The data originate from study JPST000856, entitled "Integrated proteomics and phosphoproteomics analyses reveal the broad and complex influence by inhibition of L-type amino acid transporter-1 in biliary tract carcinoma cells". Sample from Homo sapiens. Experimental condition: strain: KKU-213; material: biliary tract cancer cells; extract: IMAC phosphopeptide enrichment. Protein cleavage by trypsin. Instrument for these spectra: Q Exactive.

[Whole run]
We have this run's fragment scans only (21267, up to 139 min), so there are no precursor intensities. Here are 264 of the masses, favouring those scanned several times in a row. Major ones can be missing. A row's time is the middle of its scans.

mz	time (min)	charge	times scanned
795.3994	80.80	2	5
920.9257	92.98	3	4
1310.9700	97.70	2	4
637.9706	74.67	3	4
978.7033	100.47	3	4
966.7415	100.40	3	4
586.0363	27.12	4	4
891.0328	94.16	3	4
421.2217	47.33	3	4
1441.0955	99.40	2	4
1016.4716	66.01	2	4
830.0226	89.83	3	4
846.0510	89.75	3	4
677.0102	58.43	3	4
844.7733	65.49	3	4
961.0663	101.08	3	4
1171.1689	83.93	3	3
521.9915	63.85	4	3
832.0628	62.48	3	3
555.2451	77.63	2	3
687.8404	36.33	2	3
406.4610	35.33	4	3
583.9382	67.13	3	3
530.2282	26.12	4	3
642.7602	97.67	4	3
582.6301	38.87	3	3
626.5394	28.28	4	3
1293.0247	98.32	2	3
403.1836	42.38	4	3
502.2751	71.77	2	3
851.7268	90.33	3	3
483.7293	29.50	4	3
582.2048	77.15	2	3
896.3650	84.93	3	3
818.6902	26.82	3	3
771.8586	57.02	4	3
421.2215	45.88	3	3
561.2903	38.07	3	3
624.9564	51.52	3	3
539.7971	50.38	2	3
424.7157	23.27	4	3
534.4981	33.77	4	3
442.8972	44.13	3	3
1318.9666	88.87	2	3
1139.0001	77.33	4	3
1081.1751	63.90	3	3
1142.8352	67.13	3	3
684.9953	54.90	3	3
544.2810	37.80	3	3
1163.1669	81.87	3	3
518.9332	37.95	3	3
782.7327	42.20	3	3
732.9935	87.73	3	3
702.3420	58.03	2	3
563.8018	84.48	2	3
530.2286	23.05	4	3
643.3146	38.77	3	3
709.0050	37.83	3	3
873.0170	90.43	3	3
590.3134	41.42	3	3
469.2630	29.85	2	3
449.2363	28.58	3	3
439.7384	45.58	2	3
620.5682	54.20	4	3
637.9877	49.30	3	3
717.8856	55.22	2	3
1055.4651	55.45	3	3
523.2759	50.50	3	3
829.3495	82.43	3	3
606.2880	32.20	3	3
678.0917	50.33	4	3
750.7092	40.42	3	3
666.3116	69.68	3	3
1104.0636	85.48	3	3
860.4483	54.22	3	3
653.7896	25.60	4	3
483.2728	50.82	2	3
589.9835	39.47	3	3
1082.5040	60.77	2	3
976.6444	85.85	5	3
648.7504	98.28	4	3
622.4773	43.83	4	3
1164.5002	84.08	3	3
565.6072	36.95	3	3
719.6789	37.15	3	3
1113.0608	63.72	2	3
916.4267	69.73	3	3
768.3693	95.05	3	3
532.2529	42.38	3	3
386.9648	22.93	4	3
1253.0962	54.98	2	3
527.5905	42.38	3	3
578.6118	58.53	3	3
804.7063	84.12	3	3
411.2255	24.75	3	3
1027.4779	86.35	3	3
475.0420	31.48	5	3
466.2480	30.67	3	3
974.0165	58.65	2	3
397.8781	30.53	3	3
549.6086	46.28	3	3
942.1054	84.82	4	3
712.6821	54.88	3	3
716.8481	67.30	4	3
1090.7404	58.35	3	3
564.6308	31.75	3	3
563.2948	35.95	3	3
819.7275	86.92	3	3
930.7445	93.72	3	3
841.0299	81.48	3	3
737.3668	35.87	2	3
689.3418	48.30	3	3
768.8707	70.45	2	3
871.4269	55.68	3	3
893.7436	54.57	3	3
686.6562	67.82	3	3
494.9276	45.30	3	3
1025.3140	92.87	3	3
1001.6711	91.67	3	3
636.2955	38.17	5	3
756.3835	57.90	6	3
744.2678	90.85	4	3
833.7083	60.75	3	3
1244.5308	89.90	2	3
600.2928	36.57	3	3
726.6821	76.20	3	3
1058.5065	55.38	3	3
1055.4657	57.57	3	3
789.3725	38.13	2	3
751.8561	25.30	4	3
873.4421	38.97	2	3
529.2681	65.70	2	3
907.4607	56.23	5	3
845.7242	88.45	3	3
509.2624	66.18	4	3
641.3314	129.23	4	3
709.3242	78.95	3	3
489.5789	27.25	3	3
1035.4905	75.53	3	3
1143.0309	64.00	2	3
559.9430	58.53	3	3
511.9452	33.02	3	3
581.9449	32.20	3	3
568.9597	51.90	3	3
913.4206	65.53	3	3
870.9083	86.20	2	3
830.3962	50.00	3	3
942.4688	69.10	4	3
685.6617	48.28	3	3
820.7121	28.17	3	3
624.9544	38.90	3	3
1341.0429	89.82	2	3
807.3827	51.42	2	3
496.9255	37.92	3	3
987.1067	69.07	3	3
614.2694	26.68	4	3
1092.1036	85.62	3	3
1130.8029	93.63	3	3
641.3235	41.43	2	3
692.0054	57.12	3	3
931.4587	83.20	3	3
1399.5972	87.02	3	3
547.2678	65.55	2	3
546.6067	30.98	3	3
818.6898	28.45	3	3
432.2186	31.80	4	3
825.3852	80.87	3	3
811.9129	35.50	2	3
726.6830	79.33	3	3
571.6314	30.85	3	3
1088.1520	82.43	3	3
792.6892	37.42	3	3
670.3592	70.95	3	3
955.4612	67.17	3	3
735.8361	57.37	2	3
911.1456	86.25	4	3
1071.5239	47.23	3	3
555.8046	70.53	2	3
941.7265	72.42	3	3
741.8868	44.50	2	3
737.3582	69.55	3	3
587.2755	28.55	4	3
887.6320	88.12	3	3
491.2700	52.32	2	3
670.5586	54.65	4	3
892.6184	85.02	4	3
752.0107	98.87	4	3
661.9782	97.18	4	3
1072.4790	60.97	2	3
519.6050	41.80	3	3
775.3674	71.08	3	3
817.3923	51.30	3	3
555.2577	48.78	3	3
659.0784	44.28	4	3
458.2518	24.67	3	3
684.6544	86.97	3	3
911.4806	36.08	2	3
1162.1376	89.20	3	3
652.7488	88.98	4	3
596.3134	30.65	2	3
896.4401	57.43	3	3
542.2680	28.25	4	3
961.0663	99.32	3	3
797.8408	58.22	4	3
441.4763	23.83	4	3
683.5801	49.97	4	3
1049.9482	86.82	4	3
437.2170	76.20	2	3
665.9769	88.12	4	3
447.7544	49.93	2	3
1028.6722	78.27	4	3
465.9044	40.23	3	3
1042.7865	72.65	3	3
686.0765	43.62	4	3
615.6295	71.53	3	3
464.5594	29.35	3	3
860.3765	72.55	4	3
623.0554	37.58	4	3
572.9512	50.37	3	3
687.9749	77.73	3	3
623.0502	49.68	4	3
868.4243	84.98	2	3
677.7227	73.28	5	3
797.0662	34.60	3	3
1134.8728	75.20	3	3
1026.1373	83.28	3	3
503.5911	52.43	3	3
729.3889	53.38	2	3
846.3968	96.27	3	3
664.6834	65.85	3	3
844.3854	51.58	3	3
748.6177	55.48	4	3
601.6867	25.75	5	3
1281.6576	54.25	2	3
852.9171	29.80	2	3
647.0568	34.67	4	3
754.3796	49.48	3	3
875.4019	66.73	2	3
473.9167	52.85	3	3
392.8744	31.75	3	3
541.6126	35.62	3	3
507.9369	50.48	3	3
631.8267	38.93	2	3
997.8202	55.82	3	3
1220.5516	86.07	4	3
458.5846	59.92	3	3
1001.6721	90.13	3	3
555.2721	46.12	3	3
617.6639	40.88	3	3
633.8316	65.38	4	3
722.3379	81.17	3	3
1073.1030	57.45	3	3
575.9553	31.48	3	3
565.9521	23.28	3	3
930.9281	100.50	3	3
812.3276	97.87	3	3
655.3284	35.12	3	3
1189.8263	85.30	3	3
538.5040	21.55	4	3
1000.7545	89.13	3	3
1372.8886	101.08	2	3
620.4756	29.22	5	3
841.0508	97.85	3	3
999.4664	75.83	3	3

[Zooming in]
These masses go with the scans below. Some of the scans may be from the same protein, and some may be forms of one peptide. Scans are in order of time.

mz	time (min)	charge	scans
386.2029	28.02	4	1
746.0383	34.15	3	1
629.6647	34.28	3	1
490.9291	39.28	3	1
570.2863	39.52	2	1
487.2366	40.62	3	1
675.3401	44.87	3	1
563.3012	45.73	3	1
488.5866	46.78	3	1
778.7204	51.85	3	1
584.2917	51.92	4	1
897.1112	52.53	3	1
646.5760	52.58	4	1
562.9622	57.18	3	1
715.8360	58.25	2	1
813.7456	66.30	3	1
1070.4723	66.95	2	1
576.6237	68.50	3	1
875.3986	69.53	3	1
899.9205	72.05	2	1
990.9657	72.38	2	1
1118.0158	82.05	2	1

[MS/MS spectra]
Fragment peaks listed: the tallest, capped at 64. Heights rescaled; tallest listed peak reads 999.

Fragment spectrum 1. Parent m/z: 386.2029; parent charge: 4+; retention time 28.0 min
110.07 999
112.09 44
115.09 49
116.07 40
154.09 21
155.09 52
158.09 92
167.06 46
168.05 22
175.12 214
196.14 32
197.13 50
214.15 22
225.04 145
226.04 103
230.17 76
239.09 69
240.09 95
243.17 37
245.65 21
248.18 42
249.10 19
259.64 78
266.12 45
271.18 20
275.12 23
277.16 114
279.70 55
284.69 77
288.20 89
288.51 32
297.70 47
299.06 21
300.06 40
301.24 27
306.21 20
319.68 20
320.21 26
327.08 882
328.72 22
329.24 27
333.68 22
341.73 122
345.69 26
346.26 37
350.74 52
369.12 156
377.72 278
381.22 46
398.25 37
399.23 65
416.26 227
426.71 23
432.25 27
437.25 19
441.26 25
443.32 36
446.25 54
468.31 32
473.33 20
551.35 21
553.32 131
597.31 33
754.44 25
Identified fragments: 175.12 (y1 +R), 288.20 (y2 +L), 416.26 (y3 +Q), 553.32 (y4 +H), 277.16 (y4++), 345.69 (y5++ +H), 329.24 (b1 +(tmt)-V), 243.17 (b2++ +R), 333.68 (b3++ +T(ph)), 426.71 (b5++ +AD), 158.09 (y1-NH3), 271.18 (y2-NH3), 398.25 (y3-H2O), 399.23 (y3-NH3), 468.31 (b2-NH3), 284.69 (b3-H3PO4++), 320.21 (b4-H3PO4++), 754.44 (b5-H3PO4), 377.72 (b5-H3PO4++), 446.25 (b6-H3PO4++), 301.24 (a1), 266.12 (int HQ), 275.12 (int HH), 110.07 (imm. H), 112.09 (imm. R-NH3), 230.17 (tag ion)
Call: (tmt)-VRT(ph)ADHHQLR, 99%
Protein: Plakophilin-3 (PKP3, Q9Y446)

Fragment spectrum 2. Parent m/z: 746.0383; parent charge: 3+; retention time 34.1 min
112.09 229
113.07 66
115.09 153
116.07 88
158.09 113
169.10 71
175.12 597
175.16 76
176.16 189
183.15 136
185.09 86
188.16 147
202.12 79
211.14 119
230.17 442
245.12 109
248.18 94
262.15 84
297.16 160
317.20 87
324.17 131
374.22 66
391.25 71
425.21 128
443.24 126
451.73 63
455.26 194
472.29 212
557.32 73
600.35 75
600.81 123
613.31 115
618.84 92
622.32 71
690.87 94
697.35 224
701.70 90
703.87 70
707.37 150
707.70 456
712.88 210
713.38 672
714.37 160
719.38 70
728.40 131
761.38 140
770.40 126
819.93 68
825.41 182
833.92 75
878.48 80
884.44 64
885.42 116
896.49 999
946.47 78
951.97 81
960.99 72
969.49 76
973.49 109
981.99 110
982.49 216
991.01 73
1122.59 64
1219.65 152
Identified fragments: 175.12 (y1 +R), 262.15 (y2 +S), 472.29 (y4 +PL), 600.35 (y5 +Q), 728.40 (y6 +Q), 896.49 (y8 +PA), 618.84 (y11++ +PSR), 712.88 (y13++ +ST), 770.40 (y14++ +D), 317.20 (b1 +(tmt)-S), 374.22 (b2 +G), 158.09 (y1-NH3), 245.12 (y2-NH3), 455.26 (y4-NH3), 878.48 (y8-H2O), 1122.59 (y10-NH3), 1219.65 (y11-NH3), 703.87 (y13-H2O++), 761.38 (y14-H2O++), 443.24 (b3-H3PO4), 714.37 (b5-H3PO4), 451.73 (b7-H3PO4++), 833.92 (b14-H3PO4++), 713.38 (p-H3PO4+++), 169.10 (int PA), 183.15 (int PL-CO), 185.09 (int PS), 211.14 (int PL), 297.16 (int PAQ), 425.21 (int PAQQ), 112.09 (imm. R-NH3), 230.17 (tag ion)
Call: (tmt)-SGS(ph)RDSTPSRPAQQPLSR, 95%
Protein: Adenomatous polyposis coli protein (APC, P25054)

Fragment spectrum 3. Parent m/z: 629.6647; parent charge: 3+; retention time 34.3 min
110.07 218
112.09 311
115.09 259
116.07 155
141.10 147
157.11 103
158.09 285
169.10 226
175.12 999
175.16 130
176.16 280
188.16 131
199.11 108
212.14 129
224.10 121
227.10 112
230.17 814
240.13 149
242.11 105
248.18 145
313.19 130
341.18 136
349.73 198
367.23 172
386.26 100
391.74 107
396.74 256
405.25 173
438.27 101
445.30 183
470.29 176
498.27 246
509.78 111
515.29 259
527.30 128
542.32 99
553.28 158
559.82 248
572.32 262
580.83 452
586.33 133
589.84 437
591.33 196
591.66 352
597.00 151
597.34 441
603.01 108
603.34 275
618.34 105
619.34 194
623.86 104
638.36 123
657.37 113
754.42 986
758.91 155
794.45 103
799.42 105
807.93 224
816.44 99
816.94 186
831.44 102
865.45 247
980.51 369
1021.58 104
Identified fragments: 175.12 (y1 +R), 515.29 (y5), 586.33 (y6 +A), 657.37 (y7 +A), 754.42 (y8 +P), 980.51 (y10 +PE), 157.11 (y1-H2O), 158.09 (y1-NH3), 498.27 (y5-NH3), 865.45 (y9-H2O), 470.29 (b2-NH3), 405.25 (b5-H3PO4++), 597.00 (p-H3PO4+++), 224.10 (int PSG-H2O), 240.13 (int PAA), 242.11 (int PSG), 341.18 (int PSGV), 112.09 (imm. R-NH3), 230.17 (tag ion)
Call: (tmt)-TRPRS(ph)PEPAAPSGVR, 90%
Protein: Metaxin-1 (MTX1, Q13505)

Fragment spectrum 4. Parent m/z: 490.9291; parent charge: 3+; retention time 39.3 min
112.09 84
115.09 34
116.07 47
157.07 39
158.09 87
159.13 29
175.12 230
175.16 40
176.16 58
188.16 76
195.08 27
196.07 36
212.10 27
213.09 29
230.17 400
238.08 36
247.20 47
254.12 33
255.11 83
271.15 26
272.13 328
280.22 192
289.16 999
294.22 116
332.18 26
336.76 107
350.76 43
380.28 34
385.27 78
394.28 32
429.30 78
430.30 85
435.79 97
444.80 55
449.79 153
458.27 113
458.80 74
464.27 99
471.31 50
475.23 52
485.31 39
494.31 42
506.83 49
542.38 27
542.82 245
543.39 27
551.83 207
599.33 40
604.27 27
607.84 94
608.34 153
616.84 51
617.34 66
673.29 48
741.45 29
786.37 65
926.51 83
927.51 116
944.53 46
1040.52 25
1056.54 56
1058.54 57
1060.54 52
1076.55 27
Identified fragments: 175.12 (y1 +R), 289.16 (y2 +N), 475.23 (y4 +AD), 604.27 (y5 +E), 294.22 (b1++ +(tmt)-K(tmt)), 350.76 (b2++ +L), 158.09 (y1-NH3), 271.15 (y2-H2O), 272.13 (y2-NH3), 673.29 (y6-H3PO4), 786.37 (y7-H3PO4), 385.27 (b3-H3PO4++), 449.79 (b4-H3PO4++), 485.31 (b5-H3PO4++), 542.82 (b6-H3PO4++), 458.27 (p-H3PO4+++), 112.09 (imm. R-NH3), 230.17 (tag ion)
Call: (tmt)-K(tmt)LS(ph)EADNR, 99%
Protein: Translocon-associated protein subunit gamma (SSR3, Q9UNL2)

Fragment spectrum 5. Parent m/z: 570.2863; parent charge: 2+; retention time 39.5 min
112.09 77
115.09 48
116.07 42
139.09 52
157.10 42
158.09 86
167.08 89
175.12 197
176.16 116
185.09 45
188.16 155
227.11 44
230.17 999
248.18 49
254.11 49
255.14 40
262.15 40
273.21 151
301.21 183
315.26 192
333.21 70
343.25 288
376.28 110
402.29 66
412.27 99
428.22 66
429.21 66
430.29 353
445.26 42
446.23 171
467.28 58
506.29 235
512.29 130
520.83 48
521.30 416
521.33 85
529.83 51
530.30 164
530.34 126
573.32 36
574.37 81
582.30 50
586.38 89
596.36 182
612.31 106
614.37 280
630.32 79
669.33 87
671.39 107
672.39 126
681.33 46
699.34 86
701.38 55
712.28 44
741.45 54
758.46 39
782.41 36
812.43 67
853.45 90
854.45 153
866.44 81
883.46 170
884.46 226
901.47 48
Identified fragments: 175.12 (y1 +R), 262.15 (y2 +S), 446.23 (y4 +PS), 343.25 (b1 +(tmt)-L), 430.29 (b2 +S), 158.09 (y1-NH3), 428.22 (y4-H2O), 429.21 (y4-NH3), 612.31 (y6-H3PO4), 699.34 (y7-H3PO4), 412.27 (b2-H2O), 596.36 (b4-H3PO4), 315.26 (a1), 402.29 (a2), 521.30 (p-H3PO4++), 112.09 (imm. R-NH3), 230.17 (tag ion)
Call: (tmt)-LSPS(ph)PSSR, 85% / (tmt)-LS(ph)PSPSSR, 10%
The fragments leave the site open.
Protein: Lamin-B1 (LMNB1, P20700) (or a close relative)

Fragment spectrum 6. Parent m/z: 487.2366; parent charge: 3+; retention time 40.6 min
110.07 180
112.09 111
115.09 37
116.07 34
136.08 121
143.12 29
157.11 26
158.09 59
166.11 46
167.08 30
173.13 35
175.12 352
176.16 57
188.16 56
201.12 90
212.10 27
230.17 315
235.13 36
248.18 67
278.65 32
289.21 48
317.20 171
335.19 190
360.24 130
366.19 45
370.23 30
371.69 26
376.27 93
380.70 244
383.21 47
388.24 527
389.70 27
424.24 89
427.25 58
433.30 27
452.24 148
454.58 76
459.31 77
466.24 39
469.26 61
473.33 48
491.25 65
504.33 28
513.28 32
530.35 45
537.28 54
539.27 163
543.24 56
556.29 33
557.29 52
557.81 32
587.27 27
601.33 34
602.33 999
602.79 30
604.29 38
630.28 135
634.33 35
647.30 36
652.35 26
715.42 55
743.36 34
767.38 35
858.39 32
Identified fragments: 175.12 (y1 +R), 166.11 (y2++ +R), 317.20 (b1 +(tmt)-S), 388.24 (b2 +A), 602.33 (b4 +VD), 715.42 (b5 +L), 157.11 (y1-H2O), 158.09 (y1-NH3), 647.30 (y5-H3PO4), 380.70 (y6-H3PO4++), 370.23 (b2-H2O), 289.21 (a1), 360.24 (a2), 459.31 (a3), 454.58 (p-H3PO4+++), 173.13 (int LS-CO), 201.12 (int LS), 112.09 (imm. R-NH3), 230.17 (tag ion)
Call: (tmt)-SAVDLSC(cam)S(ph)RR, 55% / (tmt)-SAVDLS(ph)C(cam)SRR, 40%
The fragments leave the site open.
Protein: Plakophilin-3 (PKP3, Q9Y446)

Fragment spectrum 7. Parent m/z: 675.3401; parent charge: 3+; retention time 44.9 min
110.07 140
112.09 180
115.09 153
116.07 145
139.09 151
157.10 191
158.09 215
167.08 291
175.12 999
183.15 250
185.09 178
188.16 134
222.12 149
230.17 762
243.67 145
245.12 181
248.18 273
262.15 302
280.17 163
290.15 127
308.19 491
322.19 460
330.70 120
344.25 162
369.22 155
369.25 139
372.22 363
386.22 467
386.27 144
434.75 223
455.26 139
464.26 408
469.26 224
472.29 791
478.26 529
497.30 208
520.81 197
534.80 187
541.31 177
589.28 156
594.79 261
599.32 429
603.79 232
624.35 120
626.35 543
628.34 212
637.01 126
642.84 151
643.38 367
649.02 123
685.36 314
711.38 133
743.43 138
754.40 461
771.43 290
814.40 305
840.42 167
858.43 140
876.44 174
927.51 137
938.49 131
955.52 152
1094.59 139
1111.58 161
Identified fragments: 175.12 (y1 +R), 262.15 (y2 +S), 472.29 (y4 +PI), 386.27 (b1 +(tmt)-R), 643.38 (b3 +QE), 322.19 (b3++), 771.43 (b4 +Q), 386.22 (b4++), 434.75 (b5++ +P), 955.52 (b6 +S), 478.26 (b6++), 534.80 (b7++ +I), 599.32 (b8++ +E), 642.84 (b9++ +S), 158.09 (y1-NH3), 245.12 (y2-NH3), 455.26 (y4-NH3), 541.31 (y5-H3PO4), 858.43 (y8-H3PO4), 497.30 (b2-NH3), 626.35 (b3-NH3), 754.40 (b4-NH3), 938.49 (b6-NH3), 469.26 (b6-H2O++), 743.43 (a4), 157.10 (int PS-CO), 167.08 (int PS-H2O), 185.09 (int PS), 112.09 (imm. R-NH3), 230.17 (tag ion)
Call: (tmt)-RQEQPSIESTS(ph)PISR, 95%
Protein: Sickle tail protein homolog (KIAA1217, Q5T5P2)

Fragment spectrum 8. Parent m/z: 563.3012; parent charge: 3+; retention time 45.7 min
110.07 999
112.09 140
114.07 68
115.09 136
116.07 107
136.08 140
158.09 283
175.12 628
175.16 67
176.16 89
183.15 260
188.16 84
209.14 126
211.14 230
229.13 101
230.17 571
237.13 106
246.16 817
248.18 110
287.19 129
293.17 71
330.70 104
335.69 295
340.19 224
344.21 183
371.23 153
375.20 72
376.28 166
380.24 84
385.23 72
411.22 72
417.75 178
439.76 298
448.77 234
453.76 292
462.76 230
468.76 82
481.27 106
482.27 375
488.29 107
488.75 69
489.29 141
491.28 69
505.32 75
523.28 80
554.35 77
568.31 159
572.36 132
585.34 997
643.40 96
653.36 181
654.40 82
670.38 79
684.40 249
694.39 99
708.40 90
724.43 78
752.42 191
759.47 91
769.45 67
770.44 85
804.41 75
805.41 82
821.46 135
Identified fragments: 175.12 (y1 +R), 246.16 (y2 +A), 375.20 (y3 +E), 488.29 (y4 +L), 585.34 (y5 +P), 293.17 (y5++), 684.40 (y6 +V), 821.46 (y7 +H), 344.21 (b1 +(tmt)-N), 158.09 (y1-NH3), 229.13 (y2-NH3), 568.31 (y5-NH3), 670.38 (b4-H3PO4), 335.69 (b4-H3PO4++), 769.45 (b5-H3PO4), 385.23 (b5-H3PO4++), 453.76 (b6-H3PO4++), 708.40 (b11-H3PO4++), 183.15 (int PL-CO), 209.14 (int VH-CO), 211.14 (int PL), 237.13 (int VH), 340.19 (int PLE), 411.22 (int PLEA), 110.07 (imm. H), 112.09 (imm. R-NH3), 230.17 (tag ion)
Call: (tmt)-NRTS(ph)VHVPLEAR, 70% / (tmt)-NRT(ph)SVHVPLEAR, 30%
The fragments leave the site open.
Protein: Fibroblast growth factor receptor substrate 2 (FRS2, Q8WU20)

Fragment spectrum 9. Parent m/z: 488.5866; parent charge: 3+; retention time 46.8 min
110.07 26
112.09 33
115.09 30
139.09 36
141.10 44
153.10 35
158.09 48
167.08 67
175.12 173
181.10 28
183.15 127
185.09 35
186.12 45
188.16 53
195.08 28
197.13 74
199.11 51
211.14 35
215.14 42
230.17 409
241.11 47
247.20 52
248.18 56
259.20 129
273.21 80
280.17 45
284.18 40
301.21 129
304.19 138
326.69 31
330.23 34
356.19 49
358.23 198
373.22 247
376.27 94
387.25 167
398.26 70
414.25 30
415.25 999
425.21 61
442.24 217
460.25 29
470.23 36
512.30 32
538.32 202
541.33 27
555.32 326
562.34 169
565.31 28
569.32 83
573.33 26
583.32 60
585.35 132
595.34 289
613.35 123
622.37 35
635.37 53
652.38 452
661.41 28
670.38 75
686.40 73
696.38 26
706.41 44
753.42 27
Identified fragments: 175.12 (y1 +R), 373.22 (y3 +PT), 301.21 (b1 +(tmt)-A), 358.23 (b2 +G), 415.25 (b3 +G), 512.30 (b4 +P), 613.35 (b5 +T), 158.09 (y1-NH3), 356.19 (y3-NH3), 442.24 (y4-H3PO4), 555.32 (y5-H3PO4), 652.38 (y6-H3PO4), 326.69 (y6-H3PO4++), 753.42 (y7-H3PO4), 595.34 (b5-H2O), 696.38 (b6-H2O), 273.21 (a1), 330.23 (a2), 387.25 (a3), 585.35 (a5), 181.10 (int PT-H2O), 183.15 (int PL-CO), 199.11 (int PT), 211.14 (int PL), 112.09 (imm. R-NH3), 230.17 (tag ion)
Call: (tmt)-AGGPTTPLS(ph)PTR, 90% / (tmt)-AGGPTT(ph)PLSPTR, 5%
The fragments leave the site open.
Protein: Lamin-B1 (LMNB1, P20700)

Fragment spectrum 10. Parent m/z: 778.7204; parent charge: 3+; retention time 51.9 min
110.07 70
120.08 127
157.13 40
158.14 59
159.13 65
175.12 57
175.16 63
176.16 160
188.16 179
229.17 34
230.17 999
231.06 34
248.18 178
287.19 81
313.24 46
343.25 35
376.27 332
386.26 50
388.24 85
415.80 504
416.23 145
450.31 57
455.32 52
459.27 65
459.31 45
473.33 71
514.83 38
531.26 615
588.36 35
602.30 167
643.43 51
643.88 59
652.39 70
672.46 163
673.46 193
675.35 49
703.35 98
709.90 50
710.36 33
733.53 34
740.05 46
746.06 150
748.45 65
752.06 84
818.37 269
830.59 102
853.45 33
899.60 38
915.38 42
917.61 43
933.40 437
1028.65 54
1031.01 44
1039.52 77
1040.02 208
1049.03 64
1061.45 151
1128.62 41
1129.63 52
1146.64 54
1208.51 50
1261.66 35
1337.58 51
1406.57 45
Identified fragments: 376.27 (y1 +K(tmt)), 733.53 (y2 +K(tmt)), 830.59 (y3 +P), 415.80 (y3++), 287.19 (b1 +(tmt)-G), 416.23 (b2 +E), 531.26 (b3 +D), 602.30 (b4 +A), 703.35 (b5 +T), 818.37 (b6 +D), 933.40 (b7 +D), 1061.45 (b8 +Q), 1337.58 (b10 +FE), 899.60 (y4-H3PO4), 450.31 (y4-H3PO4++), 1028.65 (y5-H3PO4), 514.83 (y5-H3PO4++), 588.36 (y6-H3PO4++), 652.39 (y7-H3PO4++), 709.90 (y8-H3PO4++), 853.45 (y11-H3PO4++), 388.24 (a2), 675.35 (a5), 746.06 (p-H3PO4+++), 231.06 (int DD), 455.32 (int PK(tmt)), 120.08 (imm. F), 230.17 (tag ion)
Call: (tmt)-GEDATDDQFES(ph)PK(tmt)K(tmt), 99%
Protein: Sickle tail protein homolog (KIAA1217, Q5T5P2)

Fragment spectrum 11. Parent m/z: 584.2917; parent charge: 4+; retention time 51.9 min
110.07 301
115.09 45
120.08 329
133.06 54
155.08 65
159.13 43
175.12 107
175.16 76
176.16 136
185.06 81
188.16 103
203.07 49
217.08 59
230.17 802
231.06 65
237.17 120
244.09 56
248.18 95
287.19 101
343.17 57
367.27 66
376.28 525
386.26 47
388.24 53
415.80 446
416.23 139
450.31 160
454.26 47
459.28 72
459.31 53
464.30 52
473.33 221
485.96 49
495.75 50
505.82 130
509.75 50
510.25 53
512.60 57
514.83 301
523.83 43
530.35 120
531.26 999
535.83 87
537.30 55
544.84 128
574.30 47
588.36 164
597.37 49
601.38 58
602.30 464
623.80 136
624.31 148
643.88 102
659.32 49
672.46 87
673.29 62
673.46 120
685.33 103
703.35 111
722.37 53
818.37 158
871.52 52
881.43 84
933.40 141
The same neutral mass as scan 10, in a different charge state and at about the same time. The peaks in common include scan 10's b2, b3, b4, b5, b6, b7, y1 and y3++.
Identified fragments: 376.28 (y1 +K(tmt)), 367.27 (y2++ +K(tmt)), 415.80 (y3++ +P), 287.19 (b1 +(tmt)-G), 416.23 (b2 +E), 531.26 (b3 +D), 602.30 (b4 +A), 703.35 (b5 +T), 818.37 (b6 +D), 933.40 (b7 +D), 450.31 (y4-H3PO4++), 514.83 (y5-H3PO4++), 588.36 (y6-H3PO4++), 685.33 (b5-H2O), 388.24 (a2), 574.30 (a4), 203.07 (int DD-CO), 217.08 (int TD), 231.06 (int DD), 244.09 (int DQ), 120.08 (imm. F), 230.17 (tag ion)
Call: (tmt)-GEDATDDQFES(ph)PK(tmt)K(tmt), 99%
Protein: Sickle tail protein homolog (KIAA1217, Q5T5P2)

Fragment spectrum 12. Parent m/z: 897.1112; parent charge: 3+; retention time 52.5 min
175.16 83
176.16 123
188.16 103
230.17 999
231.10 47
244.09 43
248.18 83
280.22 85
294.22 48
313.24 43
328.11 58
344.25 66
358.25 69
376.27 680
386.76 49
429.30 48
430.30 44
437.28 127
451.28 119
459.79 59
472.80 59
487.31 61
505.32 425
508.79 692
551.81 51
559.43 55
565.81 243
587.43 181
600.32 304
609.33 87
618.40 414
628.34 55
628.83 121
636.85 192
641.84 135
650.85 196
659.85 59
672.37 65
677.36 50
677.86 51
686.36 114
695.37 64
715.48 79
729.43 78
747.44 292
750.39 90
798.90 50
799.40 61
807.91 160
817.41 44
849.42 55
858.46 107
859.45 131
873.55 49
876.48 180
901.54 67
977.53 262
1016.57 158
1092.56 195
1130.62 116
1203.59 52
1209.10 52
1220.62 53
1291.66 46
Identified fragments: 376.27 (y1 +K(tmt)), 505.32 (y2 +E), 618.40 (y3 +L), 747.44 (y4 +E), 876.48 (y5 +E), 977.53 (y6 +T), 1092.56 (y7 +D), 1220.62 (y8 +Q), 1291.66 (y9 +A), 587.43 (b1 +(tmt)-K(tmt)), 294.22 (b1++), 715.48 (b2 +Q), 358.25 (b2++), 386.76 (b3++ +G), 901.54 (b4 +E), 451.28 (b4++), 1016.57 (b5 +D), 508.79 (b5++), 1130.62 (b6 +N), 565.81 (b6++), 487.31 (y2-H2O), 729.43 (y4-H2O), 1203.59 (y8-NH3), 600.32 (b7-H3PO4++), 650.85 (b8-H3PO4++), 686.36 (b9-H3PO4++), 750.39 (b10-H3PO4++), 807.91 (b11-H3PO4++), 559.43 (a1), 873.55 (a4), 231.10 (int TE), 244.09 (int QD), 230.17 (tag ion)
Call: (tmt)-K(tmt)QGEDNS(ph)TAQDTEELEK(tmt), 75% / (tmt)-K(tmt)QGEDNST(ph)AQDTEELEK(tmt), 25%
The fragments leave the site open.
Protein: Protein LYRIC (MTDH, Q86UE4)

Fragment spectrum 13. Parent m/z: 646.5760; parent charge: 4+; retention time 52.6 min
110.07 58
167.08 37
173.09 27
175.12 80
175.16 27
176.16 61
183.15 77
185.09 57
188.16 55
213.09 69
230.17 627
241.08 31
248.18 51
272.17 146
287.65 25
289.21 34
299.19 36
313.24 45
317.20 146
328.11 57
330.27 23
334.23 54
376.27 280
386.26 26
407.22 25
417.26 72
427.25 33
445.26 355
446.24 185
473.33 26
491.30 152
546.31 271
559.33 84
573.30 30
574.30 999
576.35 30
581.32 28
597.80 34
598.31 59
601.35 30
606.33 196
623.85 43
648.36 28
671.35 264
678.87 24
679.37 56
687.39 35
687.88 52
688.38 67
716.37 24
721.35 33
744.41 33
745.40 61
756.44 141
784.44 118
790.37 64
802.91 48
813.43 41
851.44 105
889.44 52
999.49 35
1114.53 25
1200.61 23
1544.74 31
Identified fragments: 376.27 (y1 +K(tmt)), 491.30 (y2 +D), 606.33 (y3 +D), 721.35 (y4 +D), 317.20 (b1 +(tmt)-S), 445.26 (b2 +Q), 574.30 (b3 +E), 671.35 (b4 +P), 784.44 (b5 +I), 790.37 (y5-H3PO4), 889.44 (y6-H3PO4), 623.85 (y7-H3PO4++), 687.88 (y8-H3PO4++), 745.40 (y9-H3PO4++), 802.91 (y10-H3PO4++), 851.44 (y11-H3PO4++), 427.25 (b2-H2O), 289.21 (a1), 417.26 (a2), 546.31 (a3), 756.44 (a5), 185.09 (int PD-CO), 213.09 (int PD), 328.11 (int PDD), 601.35 (int DQK(tmt)), 716.37 (int DDQK(tmt)), 813.43 (int PDDQK(tmt)), 230.17 (tag ion), 688.38 (y8-H3PO4++ iso1)
Call: (tmt)-SQEPIPDDQK(tmt)VS(ph)DDDK(tmt), 99%
Protein: Protein LYRIC (MTDH, Q86UE4)

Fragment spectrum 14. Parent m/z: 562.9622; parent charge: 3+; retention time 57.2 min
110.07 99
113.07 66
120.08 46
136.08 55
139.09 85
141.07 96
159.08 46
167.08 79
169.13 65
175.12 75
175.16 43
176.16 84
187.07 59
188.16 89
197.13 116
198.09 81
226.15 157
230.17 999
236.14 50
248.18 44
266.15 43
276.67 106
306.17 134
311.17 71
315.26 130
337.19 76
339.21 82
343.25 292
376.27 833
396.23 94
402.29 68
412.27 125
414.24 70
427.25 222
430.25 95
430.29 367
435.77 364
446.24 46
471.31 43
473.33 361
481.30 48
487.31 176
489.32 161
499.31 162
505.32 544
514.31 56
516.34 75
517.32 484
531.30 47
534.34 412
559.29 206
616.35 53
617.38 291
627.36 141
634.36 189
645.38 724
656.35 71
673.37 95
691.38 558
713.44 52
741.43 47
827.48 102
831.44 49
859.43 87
Identified fragments: 376.27 (y1 +K(tmt)), 505.32 (y2 +E), 634.36 (y3 +E), 691.38 (y4 +G), 343.25 (b1 +(tmt)-L), 430.29 (b2 +S), 517.32 (b3 +S), 645.38 (b4 +Q), 487.31 (y2-H2O), 616.35 (y3-H2O), 673.37 (y4-H2O), 337.19 (y4-H2O++), 831.44 (y6-H3PO4), 412.27 (b2-H2O), 499.31 (b3-H2O), 627.36 (b4-H2O), 741.43 (b5-NH3), 827.48 (b6-H3PO4), 315.26 (a1), 402.29 (a2), 489.32 (a3), 617.38 (a4), 159.08 (int GE-CO), 187.07 (int GE), 230.17 (tag ion)
Call: (tmt)-LSSQIS(ph)AGEEK(tmt), 99%
Protein: Protein LYRIC (MTDH, Q86UE4)

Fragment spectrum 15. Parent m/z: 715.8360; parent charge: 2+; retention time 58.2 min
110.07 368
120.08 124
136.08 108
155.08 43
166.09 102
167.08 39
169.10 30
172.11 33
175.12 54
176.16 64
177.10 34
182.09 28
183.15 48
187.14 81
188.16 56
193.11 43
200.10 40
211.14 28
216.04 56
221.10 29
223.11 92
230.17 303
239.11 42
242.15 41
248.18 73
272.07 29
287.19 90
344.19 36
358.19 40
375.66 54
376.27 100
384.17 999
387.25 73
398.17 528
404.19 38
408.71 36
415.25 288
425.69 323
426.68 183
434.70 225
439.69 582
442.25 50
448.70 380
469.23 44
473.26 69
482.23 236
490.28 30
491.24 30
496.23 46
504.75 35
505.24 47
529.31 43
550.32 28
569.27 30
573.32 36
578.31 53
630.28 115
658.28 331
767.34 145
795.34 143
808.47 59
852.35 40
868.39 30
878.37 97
Identified fragments: 166.09 (y1 +F), 223.11 (y2 +G), 287.19 (b1 +(tmt)-G), 415.25 (b2 +Q), 658.28 (b3 +Y(ph)), 795.34 (b4 +H), 448.70 (b5++ +T), 505.24 (b6++ +L), 569.27 (b7++ +Q), 404.19 (y4-H2O), 878.37 (b5-H2O), 439.69 (b5-H2O++), 496.23 (b6-H2O++), 387.25 (a2), 630.28 (a3), 767.34 (a4), 110.07 (imm. H), 120.08 (imm. F), 136.08 (imm. Y), 216.04 (imm. Y(ph)), 230.17 (tag ion)
Call: (tmt)-GQY(ph)HTLQAGF, 99%
Protein: Plakophilin-3 (PKP3, Q9Y446)

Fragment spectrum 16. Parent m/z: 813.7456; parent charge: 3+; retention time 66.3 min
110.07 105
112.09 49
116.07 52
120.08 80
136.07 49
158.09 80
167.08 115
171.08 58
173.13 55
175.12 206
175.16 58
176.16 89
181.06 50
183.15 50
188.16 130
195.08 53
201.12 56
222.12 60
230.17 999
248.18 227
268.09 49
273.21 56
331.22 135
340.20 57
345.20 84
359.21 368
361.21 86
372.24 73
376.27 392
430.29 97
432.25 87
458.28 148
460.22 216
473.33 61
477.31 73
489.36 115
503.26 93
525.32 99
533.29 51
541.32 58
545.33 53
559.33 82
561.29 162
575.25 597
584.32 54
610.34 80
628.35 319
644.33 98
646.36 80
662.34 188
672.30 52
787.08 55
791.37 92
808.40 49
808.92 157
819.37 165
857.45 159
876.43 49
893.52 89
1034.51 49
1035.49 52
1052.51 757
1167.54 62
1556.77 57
Identified fragments: 376.27 (y1 +K(tmt)), 489.36 (y2 +L), 893.52 (y5 +FQE), 525.32 (y6++ +R), 808.92 (y11++), 857.45 (y12++ +P), 359.21 (b1 +(tmt)-E), 458.28 (b2 +V), 559.33 (b3 +T), 541.32 (b3-H2O), 628.35 (b4-H3PO4), 331.22 (a1), 430.29 (a2), 112.09 (imm. R-NH3), 120.08 (imm. F), 230.17 (tag ion)
Call: (tmt)-EVTS(ph)PPPEEDRFQELK(tmt), 98%
Protein: BLOC-2 complex member HPS5 (HPS5, Q9UPZ3)

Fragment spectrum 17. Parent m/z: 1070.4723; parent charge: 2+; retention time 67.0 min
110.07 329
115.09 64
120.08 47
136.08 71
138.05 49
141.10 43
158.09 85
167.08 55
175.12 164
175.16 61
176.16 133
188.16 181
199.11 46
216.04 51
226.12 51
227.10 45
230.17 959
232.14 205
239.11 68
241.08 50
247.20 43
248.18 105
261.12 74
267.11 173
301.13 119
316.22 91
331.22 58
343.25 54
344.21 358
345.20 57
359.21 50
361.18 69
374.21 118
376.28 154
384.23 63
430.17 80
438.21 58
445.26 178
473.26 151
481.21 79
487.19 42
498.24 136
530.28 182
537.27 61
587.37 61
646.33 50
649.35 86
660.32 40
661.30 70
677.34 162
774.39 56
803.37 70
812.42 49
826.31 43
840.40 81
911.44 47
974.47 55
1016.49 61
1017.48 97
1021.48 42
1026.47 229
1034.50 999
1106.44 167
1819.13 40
Identified fragments: 175.12 (y1 +R), 232.14 (y2 +G), 361.18 (y3 +E), 498.24 (y4 +H), 661.30 (y5 +Y), 774.39 (y6 +L), 1034.50 (y8 +PY), 344.21 (b1 +(tmt)-N), 473.26 (b2 +E), 530.28 (b3 +G), 677.34 (b4 +F), 1106.44 (b7 +Y(ph)AD), 158.09 (y1-NH3), 481.21 (y4-NH3), 1016.49 (y8-H2O), 1017.48 (y8-NH3), 660.32 (b4-NH3), 316.22 (a1), 445.26 (a2), 649.35 (a4), 1021.48 (p-H3PO4++), 239.11 (int HE-CO), 261.12 (int PY), 267.11 (int HE), 301.13 (int YH), 374.21 (int PYL), 430.17 (int YHE), 487.19 (int YHEG), 803.37 (int PYLYHE), 110.07 (imm. H), 120.08 (imm. F), 136.08 (imm. Y), 216.04 (imm. Y(ph)), 230.17 (tag ion)
Call: (tmt)-NEGFY(ph)ADPYLYHEGR, 99%
Protein: Sickle tail protein homolog (KIAA1217, Q5T5P2)

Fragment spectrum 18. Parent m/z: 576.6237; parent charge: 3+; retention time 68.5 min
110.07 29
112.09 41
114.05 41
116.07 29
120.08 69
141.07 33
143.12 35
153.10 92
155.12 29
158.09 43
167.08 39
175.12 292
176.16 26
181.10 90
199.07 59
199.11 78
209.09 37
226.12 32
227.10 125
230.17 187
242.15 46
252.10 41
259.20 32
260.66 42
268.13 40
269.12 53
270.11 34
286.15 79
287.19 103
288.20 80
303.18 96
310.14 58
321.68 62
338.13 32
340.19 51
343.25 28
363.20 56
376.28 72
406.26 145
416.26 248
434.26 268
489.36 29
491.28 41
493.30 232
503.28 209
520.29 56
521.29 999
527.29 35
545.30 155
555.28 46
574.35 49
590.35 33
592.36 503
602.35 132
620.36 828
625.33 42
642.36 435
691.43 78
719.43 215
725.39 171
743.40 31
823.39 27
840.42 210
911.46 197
Identified fragments: 175.12 (y1 +R), 303.18 (y2 +Q), 416.26 (y3 +L), 545.30 (y4 +E), 642.36 (y5 +P), 321.68 (y5++), 287.19 (b1 +(tmt)-G), 434.26 (b2 +F), 521.29 (b3 +S), 620.36 (b4 +V), 719.43 (b5 +V), 158.09 (y1-NH3), 286.15 (y2-NH3), 527.29 (y4-H2O), 625.33 (y5-NH3), 725.39 (y6-H3PO4), 363.20 (y6-H3PO4++), 840.42 (y7-H3PO4), 911.46 (y8-H3PO4), 503.28 (b3-H2O), 602.35 (b4-H2O), 259.20 (a1), 406.26 (a2), 493.30 (a3), 592.36 (a4), 691.43 (a5), 199.11 (int PE-CO), 209.09 (int PE-H2O), 227.10 (int PE), 242.15 (int LQ), 340.19 (int PEL), 112.09 (imm. R-NH3), 120.08 (imm. F), 230.17 (tag ion)
Call: (tmt)-GFSVVADT(ph)PELQR, 99%
Protein: LIM and SH3 domain protein 1 (LASP1, Q14847)

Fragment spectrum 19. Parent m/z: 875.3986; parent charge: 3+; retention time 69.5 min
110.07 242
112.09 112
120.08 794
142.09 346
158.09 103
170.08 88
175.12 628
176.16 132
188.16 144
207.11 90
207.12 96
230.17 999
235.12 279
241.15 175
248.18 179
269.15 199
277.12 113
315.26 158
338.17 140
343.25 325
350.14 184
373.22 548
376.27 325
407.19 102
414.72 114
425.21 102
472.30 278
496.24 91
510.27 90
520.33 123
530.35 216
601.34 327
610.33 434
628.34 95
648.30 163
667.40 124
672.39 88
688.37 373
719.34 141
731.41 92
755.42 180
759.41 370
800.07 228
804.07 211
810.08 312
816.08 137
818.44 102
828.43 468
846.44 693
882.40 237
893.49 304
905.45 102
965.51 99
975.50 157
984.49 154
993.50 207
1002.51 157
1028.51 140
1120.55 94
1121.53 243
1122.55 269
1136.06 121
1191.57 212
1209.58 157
Identified fragments: 175.12 (y1 +R), 373.22 (y3 +PT), 343.25 (b1 +(tmt)-L), 472.30 (b2 +E), 601.34 (b3 +E), 688.37 (b4 +S), 759.41 (b5 +A), 846.44 (b6 +S), 993.50 (b7 +F), 1122.55 (b8 +E), 1209.58 (b9 +S), 158.09 (y1-NH3), 610.33 (y6-H3PO4), 828.43 (b6-H2O), 975.50 (b7-H2O), 1191.57 (b9-H2O), 315.26 (a1), 731.41 (a5), 818.44 (a6), 965.51 (a7), 277.12 (int FE), 112.09 (imm. R-NH3), 120.08 (imm. F), 230.17 (tag ion)
Call: (tmt)-LEESASFESLS(ph)PSSRPAS(ph)PTR, 45% / (tmt)-LEESASFESLSPSS(ph)RPAS(ph)PTR, 25% / (tmt)-LEESASFESLSPS(ph)SRPAS(ph)PTR, 20%
The fragments leave the site open.
Protein: Adenomatous polyposis coli protein (APC, P25054)

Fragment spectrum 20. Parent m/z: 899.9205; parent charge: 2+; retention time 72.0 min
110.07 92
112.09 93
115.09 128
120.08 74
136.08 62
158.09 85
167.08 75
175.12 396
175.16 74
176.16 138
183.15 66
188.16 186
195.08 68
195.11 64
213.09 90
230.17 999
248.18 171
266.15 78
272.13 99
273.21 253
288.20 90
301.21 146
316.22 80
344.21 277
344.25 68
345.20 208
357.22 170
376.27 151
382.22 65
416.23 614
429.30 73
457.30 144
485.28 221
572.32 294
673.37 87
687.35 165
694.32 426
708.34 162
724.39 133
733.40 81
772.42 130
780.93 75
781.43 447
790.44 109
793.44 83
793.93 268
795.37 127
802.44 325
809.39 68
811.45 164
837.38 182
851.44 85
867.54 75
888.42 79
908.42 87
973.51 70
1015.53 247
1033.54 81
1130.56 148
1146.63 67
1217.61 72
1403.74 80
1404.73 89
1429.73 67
Identified fragments: 175.12 (y1 +R), 288.20 (y2 +L), 724.39 (y5 +LRS(ph)), 301.21 (b1 +(tmt)-A), 416.23 (b2 +D), 694.32 (b4 +YD), 795.37 (b5 +T), 158.09 (y1-NH3), 357.22 (y3-H3PO4), 273.21 (a1), 112.09 (imm. R-NH3), 136.08 (imm. Y), 230.17 (tag ion)
Call: (tmt)-ADYDTLS(ph)LRS(ph)LR, 90% / (tmt)-ADYDT(ph)LSLRS(ph)LR, 5%
The fragments leave the site open.
Protein: Plakophilin-3 (PKP3, Q9Y446)

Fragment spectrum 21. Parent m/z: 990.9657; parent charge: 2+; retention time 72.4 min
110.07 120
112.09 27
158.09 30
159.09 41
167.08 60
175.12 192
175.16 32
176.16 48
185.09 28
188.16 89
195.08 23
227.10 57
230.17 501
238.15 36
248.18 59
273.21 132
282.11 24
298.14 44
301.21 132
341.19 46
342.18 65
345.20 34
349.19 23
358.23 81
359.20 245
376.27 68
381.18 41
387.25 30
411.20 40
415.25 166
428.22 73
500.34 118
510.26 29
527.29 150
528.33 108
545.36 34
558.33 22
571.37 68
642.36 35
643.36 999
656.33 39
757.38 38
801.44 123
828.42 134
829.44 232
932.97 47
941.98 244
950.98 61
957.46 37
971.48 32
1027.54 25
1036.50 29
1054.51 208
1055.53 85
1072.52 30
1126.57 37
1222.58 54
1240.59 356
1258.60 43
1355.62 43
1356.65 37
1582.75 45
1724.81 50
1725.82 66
Identified fragments: 175.12 (y1 +R), 359.20 (y3 +PS), 301.21 (b1 +(tmt)-A), 358.23 (b2 +G), 415.25 (b3 +G), 528.33 (b4 +L), 643.36 (b5 +D), 829.44 (b6 +W), 1055.53 (b8 +PE), 1126.57 (b9 +A), 1356.65 (b11 +TE), 158.09 (y1-NH3), 341.19 (y3-H2O), 342.18 (y3-NH3), 428.22 (y4-H3PO4), 527.29 (y5-H3PO4), 656.33 (y6-H3PO4), 757.38 (y7-H3PO4), 828.42 (y8-H3PO4), 957.46 (y9-H3PO4), 1054.51 (y10-H3PO4), 1240.59 (y11-H3PO4), 1355.62 (y12-H3PO4), 1582.75 (y15-H3PO4), 273.21 (a1), 387.25 (a3), 500.34 (a4), 801.44 (a6), 1027.54 (a8), 941.98 (p-H3PO4++), 167.08 (int PS-H2O), 185.09 (int PS), 227.10 (int PE), 298.14 (int PEA), 112.09 (imm. R-NH3), 159.09 (imm. W), 230.17 (tag ion)
Call: (tmt)-AGGLDWPEATEVS(ph)PSR, 99%
Protein: Plakophilin-3 (PKP3, Q9Y446)

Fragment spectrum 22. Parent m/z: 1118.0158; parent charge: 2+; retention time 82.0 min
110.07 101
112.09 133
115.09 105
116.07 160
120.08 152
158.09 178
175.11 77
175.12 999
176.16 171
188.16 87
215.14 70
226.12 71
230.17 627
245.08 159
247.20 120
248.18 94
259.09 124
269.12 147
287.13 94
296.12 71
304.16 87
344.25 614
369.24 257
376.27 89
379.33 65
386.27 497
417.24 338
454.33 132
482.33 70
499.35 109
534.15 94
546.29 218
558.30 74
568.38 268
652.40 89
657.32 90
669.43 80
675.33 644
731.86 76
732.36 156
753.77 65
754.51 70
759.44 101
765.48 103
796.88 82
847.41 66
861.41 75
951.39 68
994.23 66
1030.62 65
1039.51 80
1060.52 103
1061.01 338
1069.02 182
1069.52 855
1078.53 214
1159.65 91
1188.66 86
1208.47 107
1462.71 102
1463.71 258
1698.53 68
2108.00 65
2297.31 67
Identified fragments: 175.12 (y1 +R), 304.16 (y2 +E), 417.24 (y3 +L), 546.29 (y4 +E), 675.33 (y5 +E), 1208.47 (y9), 386.27 (b1 +(tmt)-R), 499.35 (b2 +L), 158.09 (y1-NH3), 287.13 (y2-NH3), 657.32 (y5-H2O), 482.33 (b2-NH3), 568.38 (b3-H3PO4), 1462.71 (b10-H3PO4), 731.86 (b10-H3PO4++), 1069.02 (p-H3PO4++), 534.15 (int EEC(cam)D), 112.09 (imm. R-NH3), 120.08 (imm. F), 230.17 (tag ion)
Call: (tmt)-RLS(ph)TIFEEC(cam)DEELER, 75% / (tmt)-RLST(ph)IFEEC(cam)DEELER, 20%
The fragments leave the site open.
Protein: Sickle tail protein homolog (KIAA1217, Q5T5P2)

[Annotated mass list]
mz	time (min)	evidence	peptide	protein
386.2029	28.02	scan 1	(tmt)-VRT(ph)ADHHQLR	PKP3
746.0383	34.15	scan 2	(tmt)-SGS(ph)RDSTPSRPAQQPLSR	APC
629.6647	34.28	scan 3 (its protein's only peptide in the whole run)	(tmt)-TRPRS(ph)PEPAAPSGVR	MTX1 (rests on one peptide)
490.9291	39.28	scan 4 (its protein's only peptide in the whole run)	(tmt)-K(tmt)LS(ph)EADNR	SSR3 (rests on one peptide)
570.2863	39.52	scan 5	(tmt)-LSPS(ph)PSSR (site uncertain)	LMNB1 (or a close relative)
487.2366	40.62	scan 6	(tmt)-SAVDLSC(cam)S(ph)RR (site uncertain)	PKP3
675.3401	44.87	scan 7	(tmt)-RQEQPSIESTS(ph)PISR	KIAA1217
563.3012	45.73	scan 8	(tmt)-NRTS(ph)VHVPLEAR (site uncertain)	FRS2
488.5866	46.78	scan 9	(tmt)-AGGPTTPLS(ph)PTR (site uncertain)	LMNB1
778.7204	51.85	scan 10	(tmt)-GEDATDDQFES(ph)PK(tmt)K(tmt)	KIAA1217
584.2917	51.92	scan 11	(tmt)-GEDATDDQFES(ph)PK(tmt)K(tmt)	KIAA1217
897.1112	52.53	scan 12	(tmt)-K(tmt)QGEDNS(ph)TAQDTEELEK(tmt) (site uncertain)	MTDH
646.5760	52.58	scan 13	(tmt)-SQEPIPDDQK(tmt)VS(ph)DDDK(tmt)	MTDH
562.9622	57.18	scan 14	(tmt)-LSSQIS(ph)AGEEK(tmt)	MTDH
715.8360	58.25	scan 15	(tmt)-GQY(ph)HTLQAGF	PKP3
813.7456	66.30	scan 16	(tmt)-EVTS(ph)PPPEEDRFQELK(tmt)	HPS5
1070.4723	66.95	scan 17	(tmt)-NEGFY(ph)ADPYLYHEGR	KIAA1217
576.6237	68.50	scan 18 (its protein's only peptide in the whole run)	(tmt)-GFSVVADT(ph)PELQR	LASP1 (rests on one peptide)
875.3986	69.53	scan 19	(tmt)-LEESASFESLS(ph)PSSRPAS(ph)PTR (site uncertain)	APC
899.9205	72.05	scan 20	(tmt)-ADYDTLS(ph)LRS(ph)LR (site uncertain)	PKP3
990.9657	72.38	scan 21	(tmt)-AGGLDWPEATEVS(ph)PSR	PKP3
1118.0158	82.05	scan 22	(tmt)-RLS(ph)TIFEEC(cam)DEELER (site uncertain)	KIAA1217

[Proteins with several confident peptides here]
- Scans 1, 6, 15, 20 and 21: 5 peptides of Plakophilin-3 (PKP3, Q9Y446). These scans cover residues 82-91, 123-132, 174-185, 226-241 and 664-673 of its 797 residues.
- Scans 2 and 19: 2 peptides of Adenomatous polyposis coli protein (APC, P25054). These scans cover residues 2302-2319 and 2456-2476 of its 2843 residues.
- Scans 5 and 9: 2 peptides of Lamin-B1 (LMNB1, P20700). These scans cover residues 15-26 and 390-397 of its 586 residues. 1 of the peptides could also come from a close relative.
- Scans 7, 10, 11, 17 and 22: 4 peptides of Sickle tail protein homolog (KIAA1217, Q5T5P2). These scans cover residues 389-403, 1459-1473, 1558-1571 and 1640-1654 of its 1943 residues.
- Scans 12, 13 and 14: 3 peptides of Protein LYRIC (MTDH, Q86UE4). These scans cover residues 293-303, 415-430 and 451-467 of its 582 residues.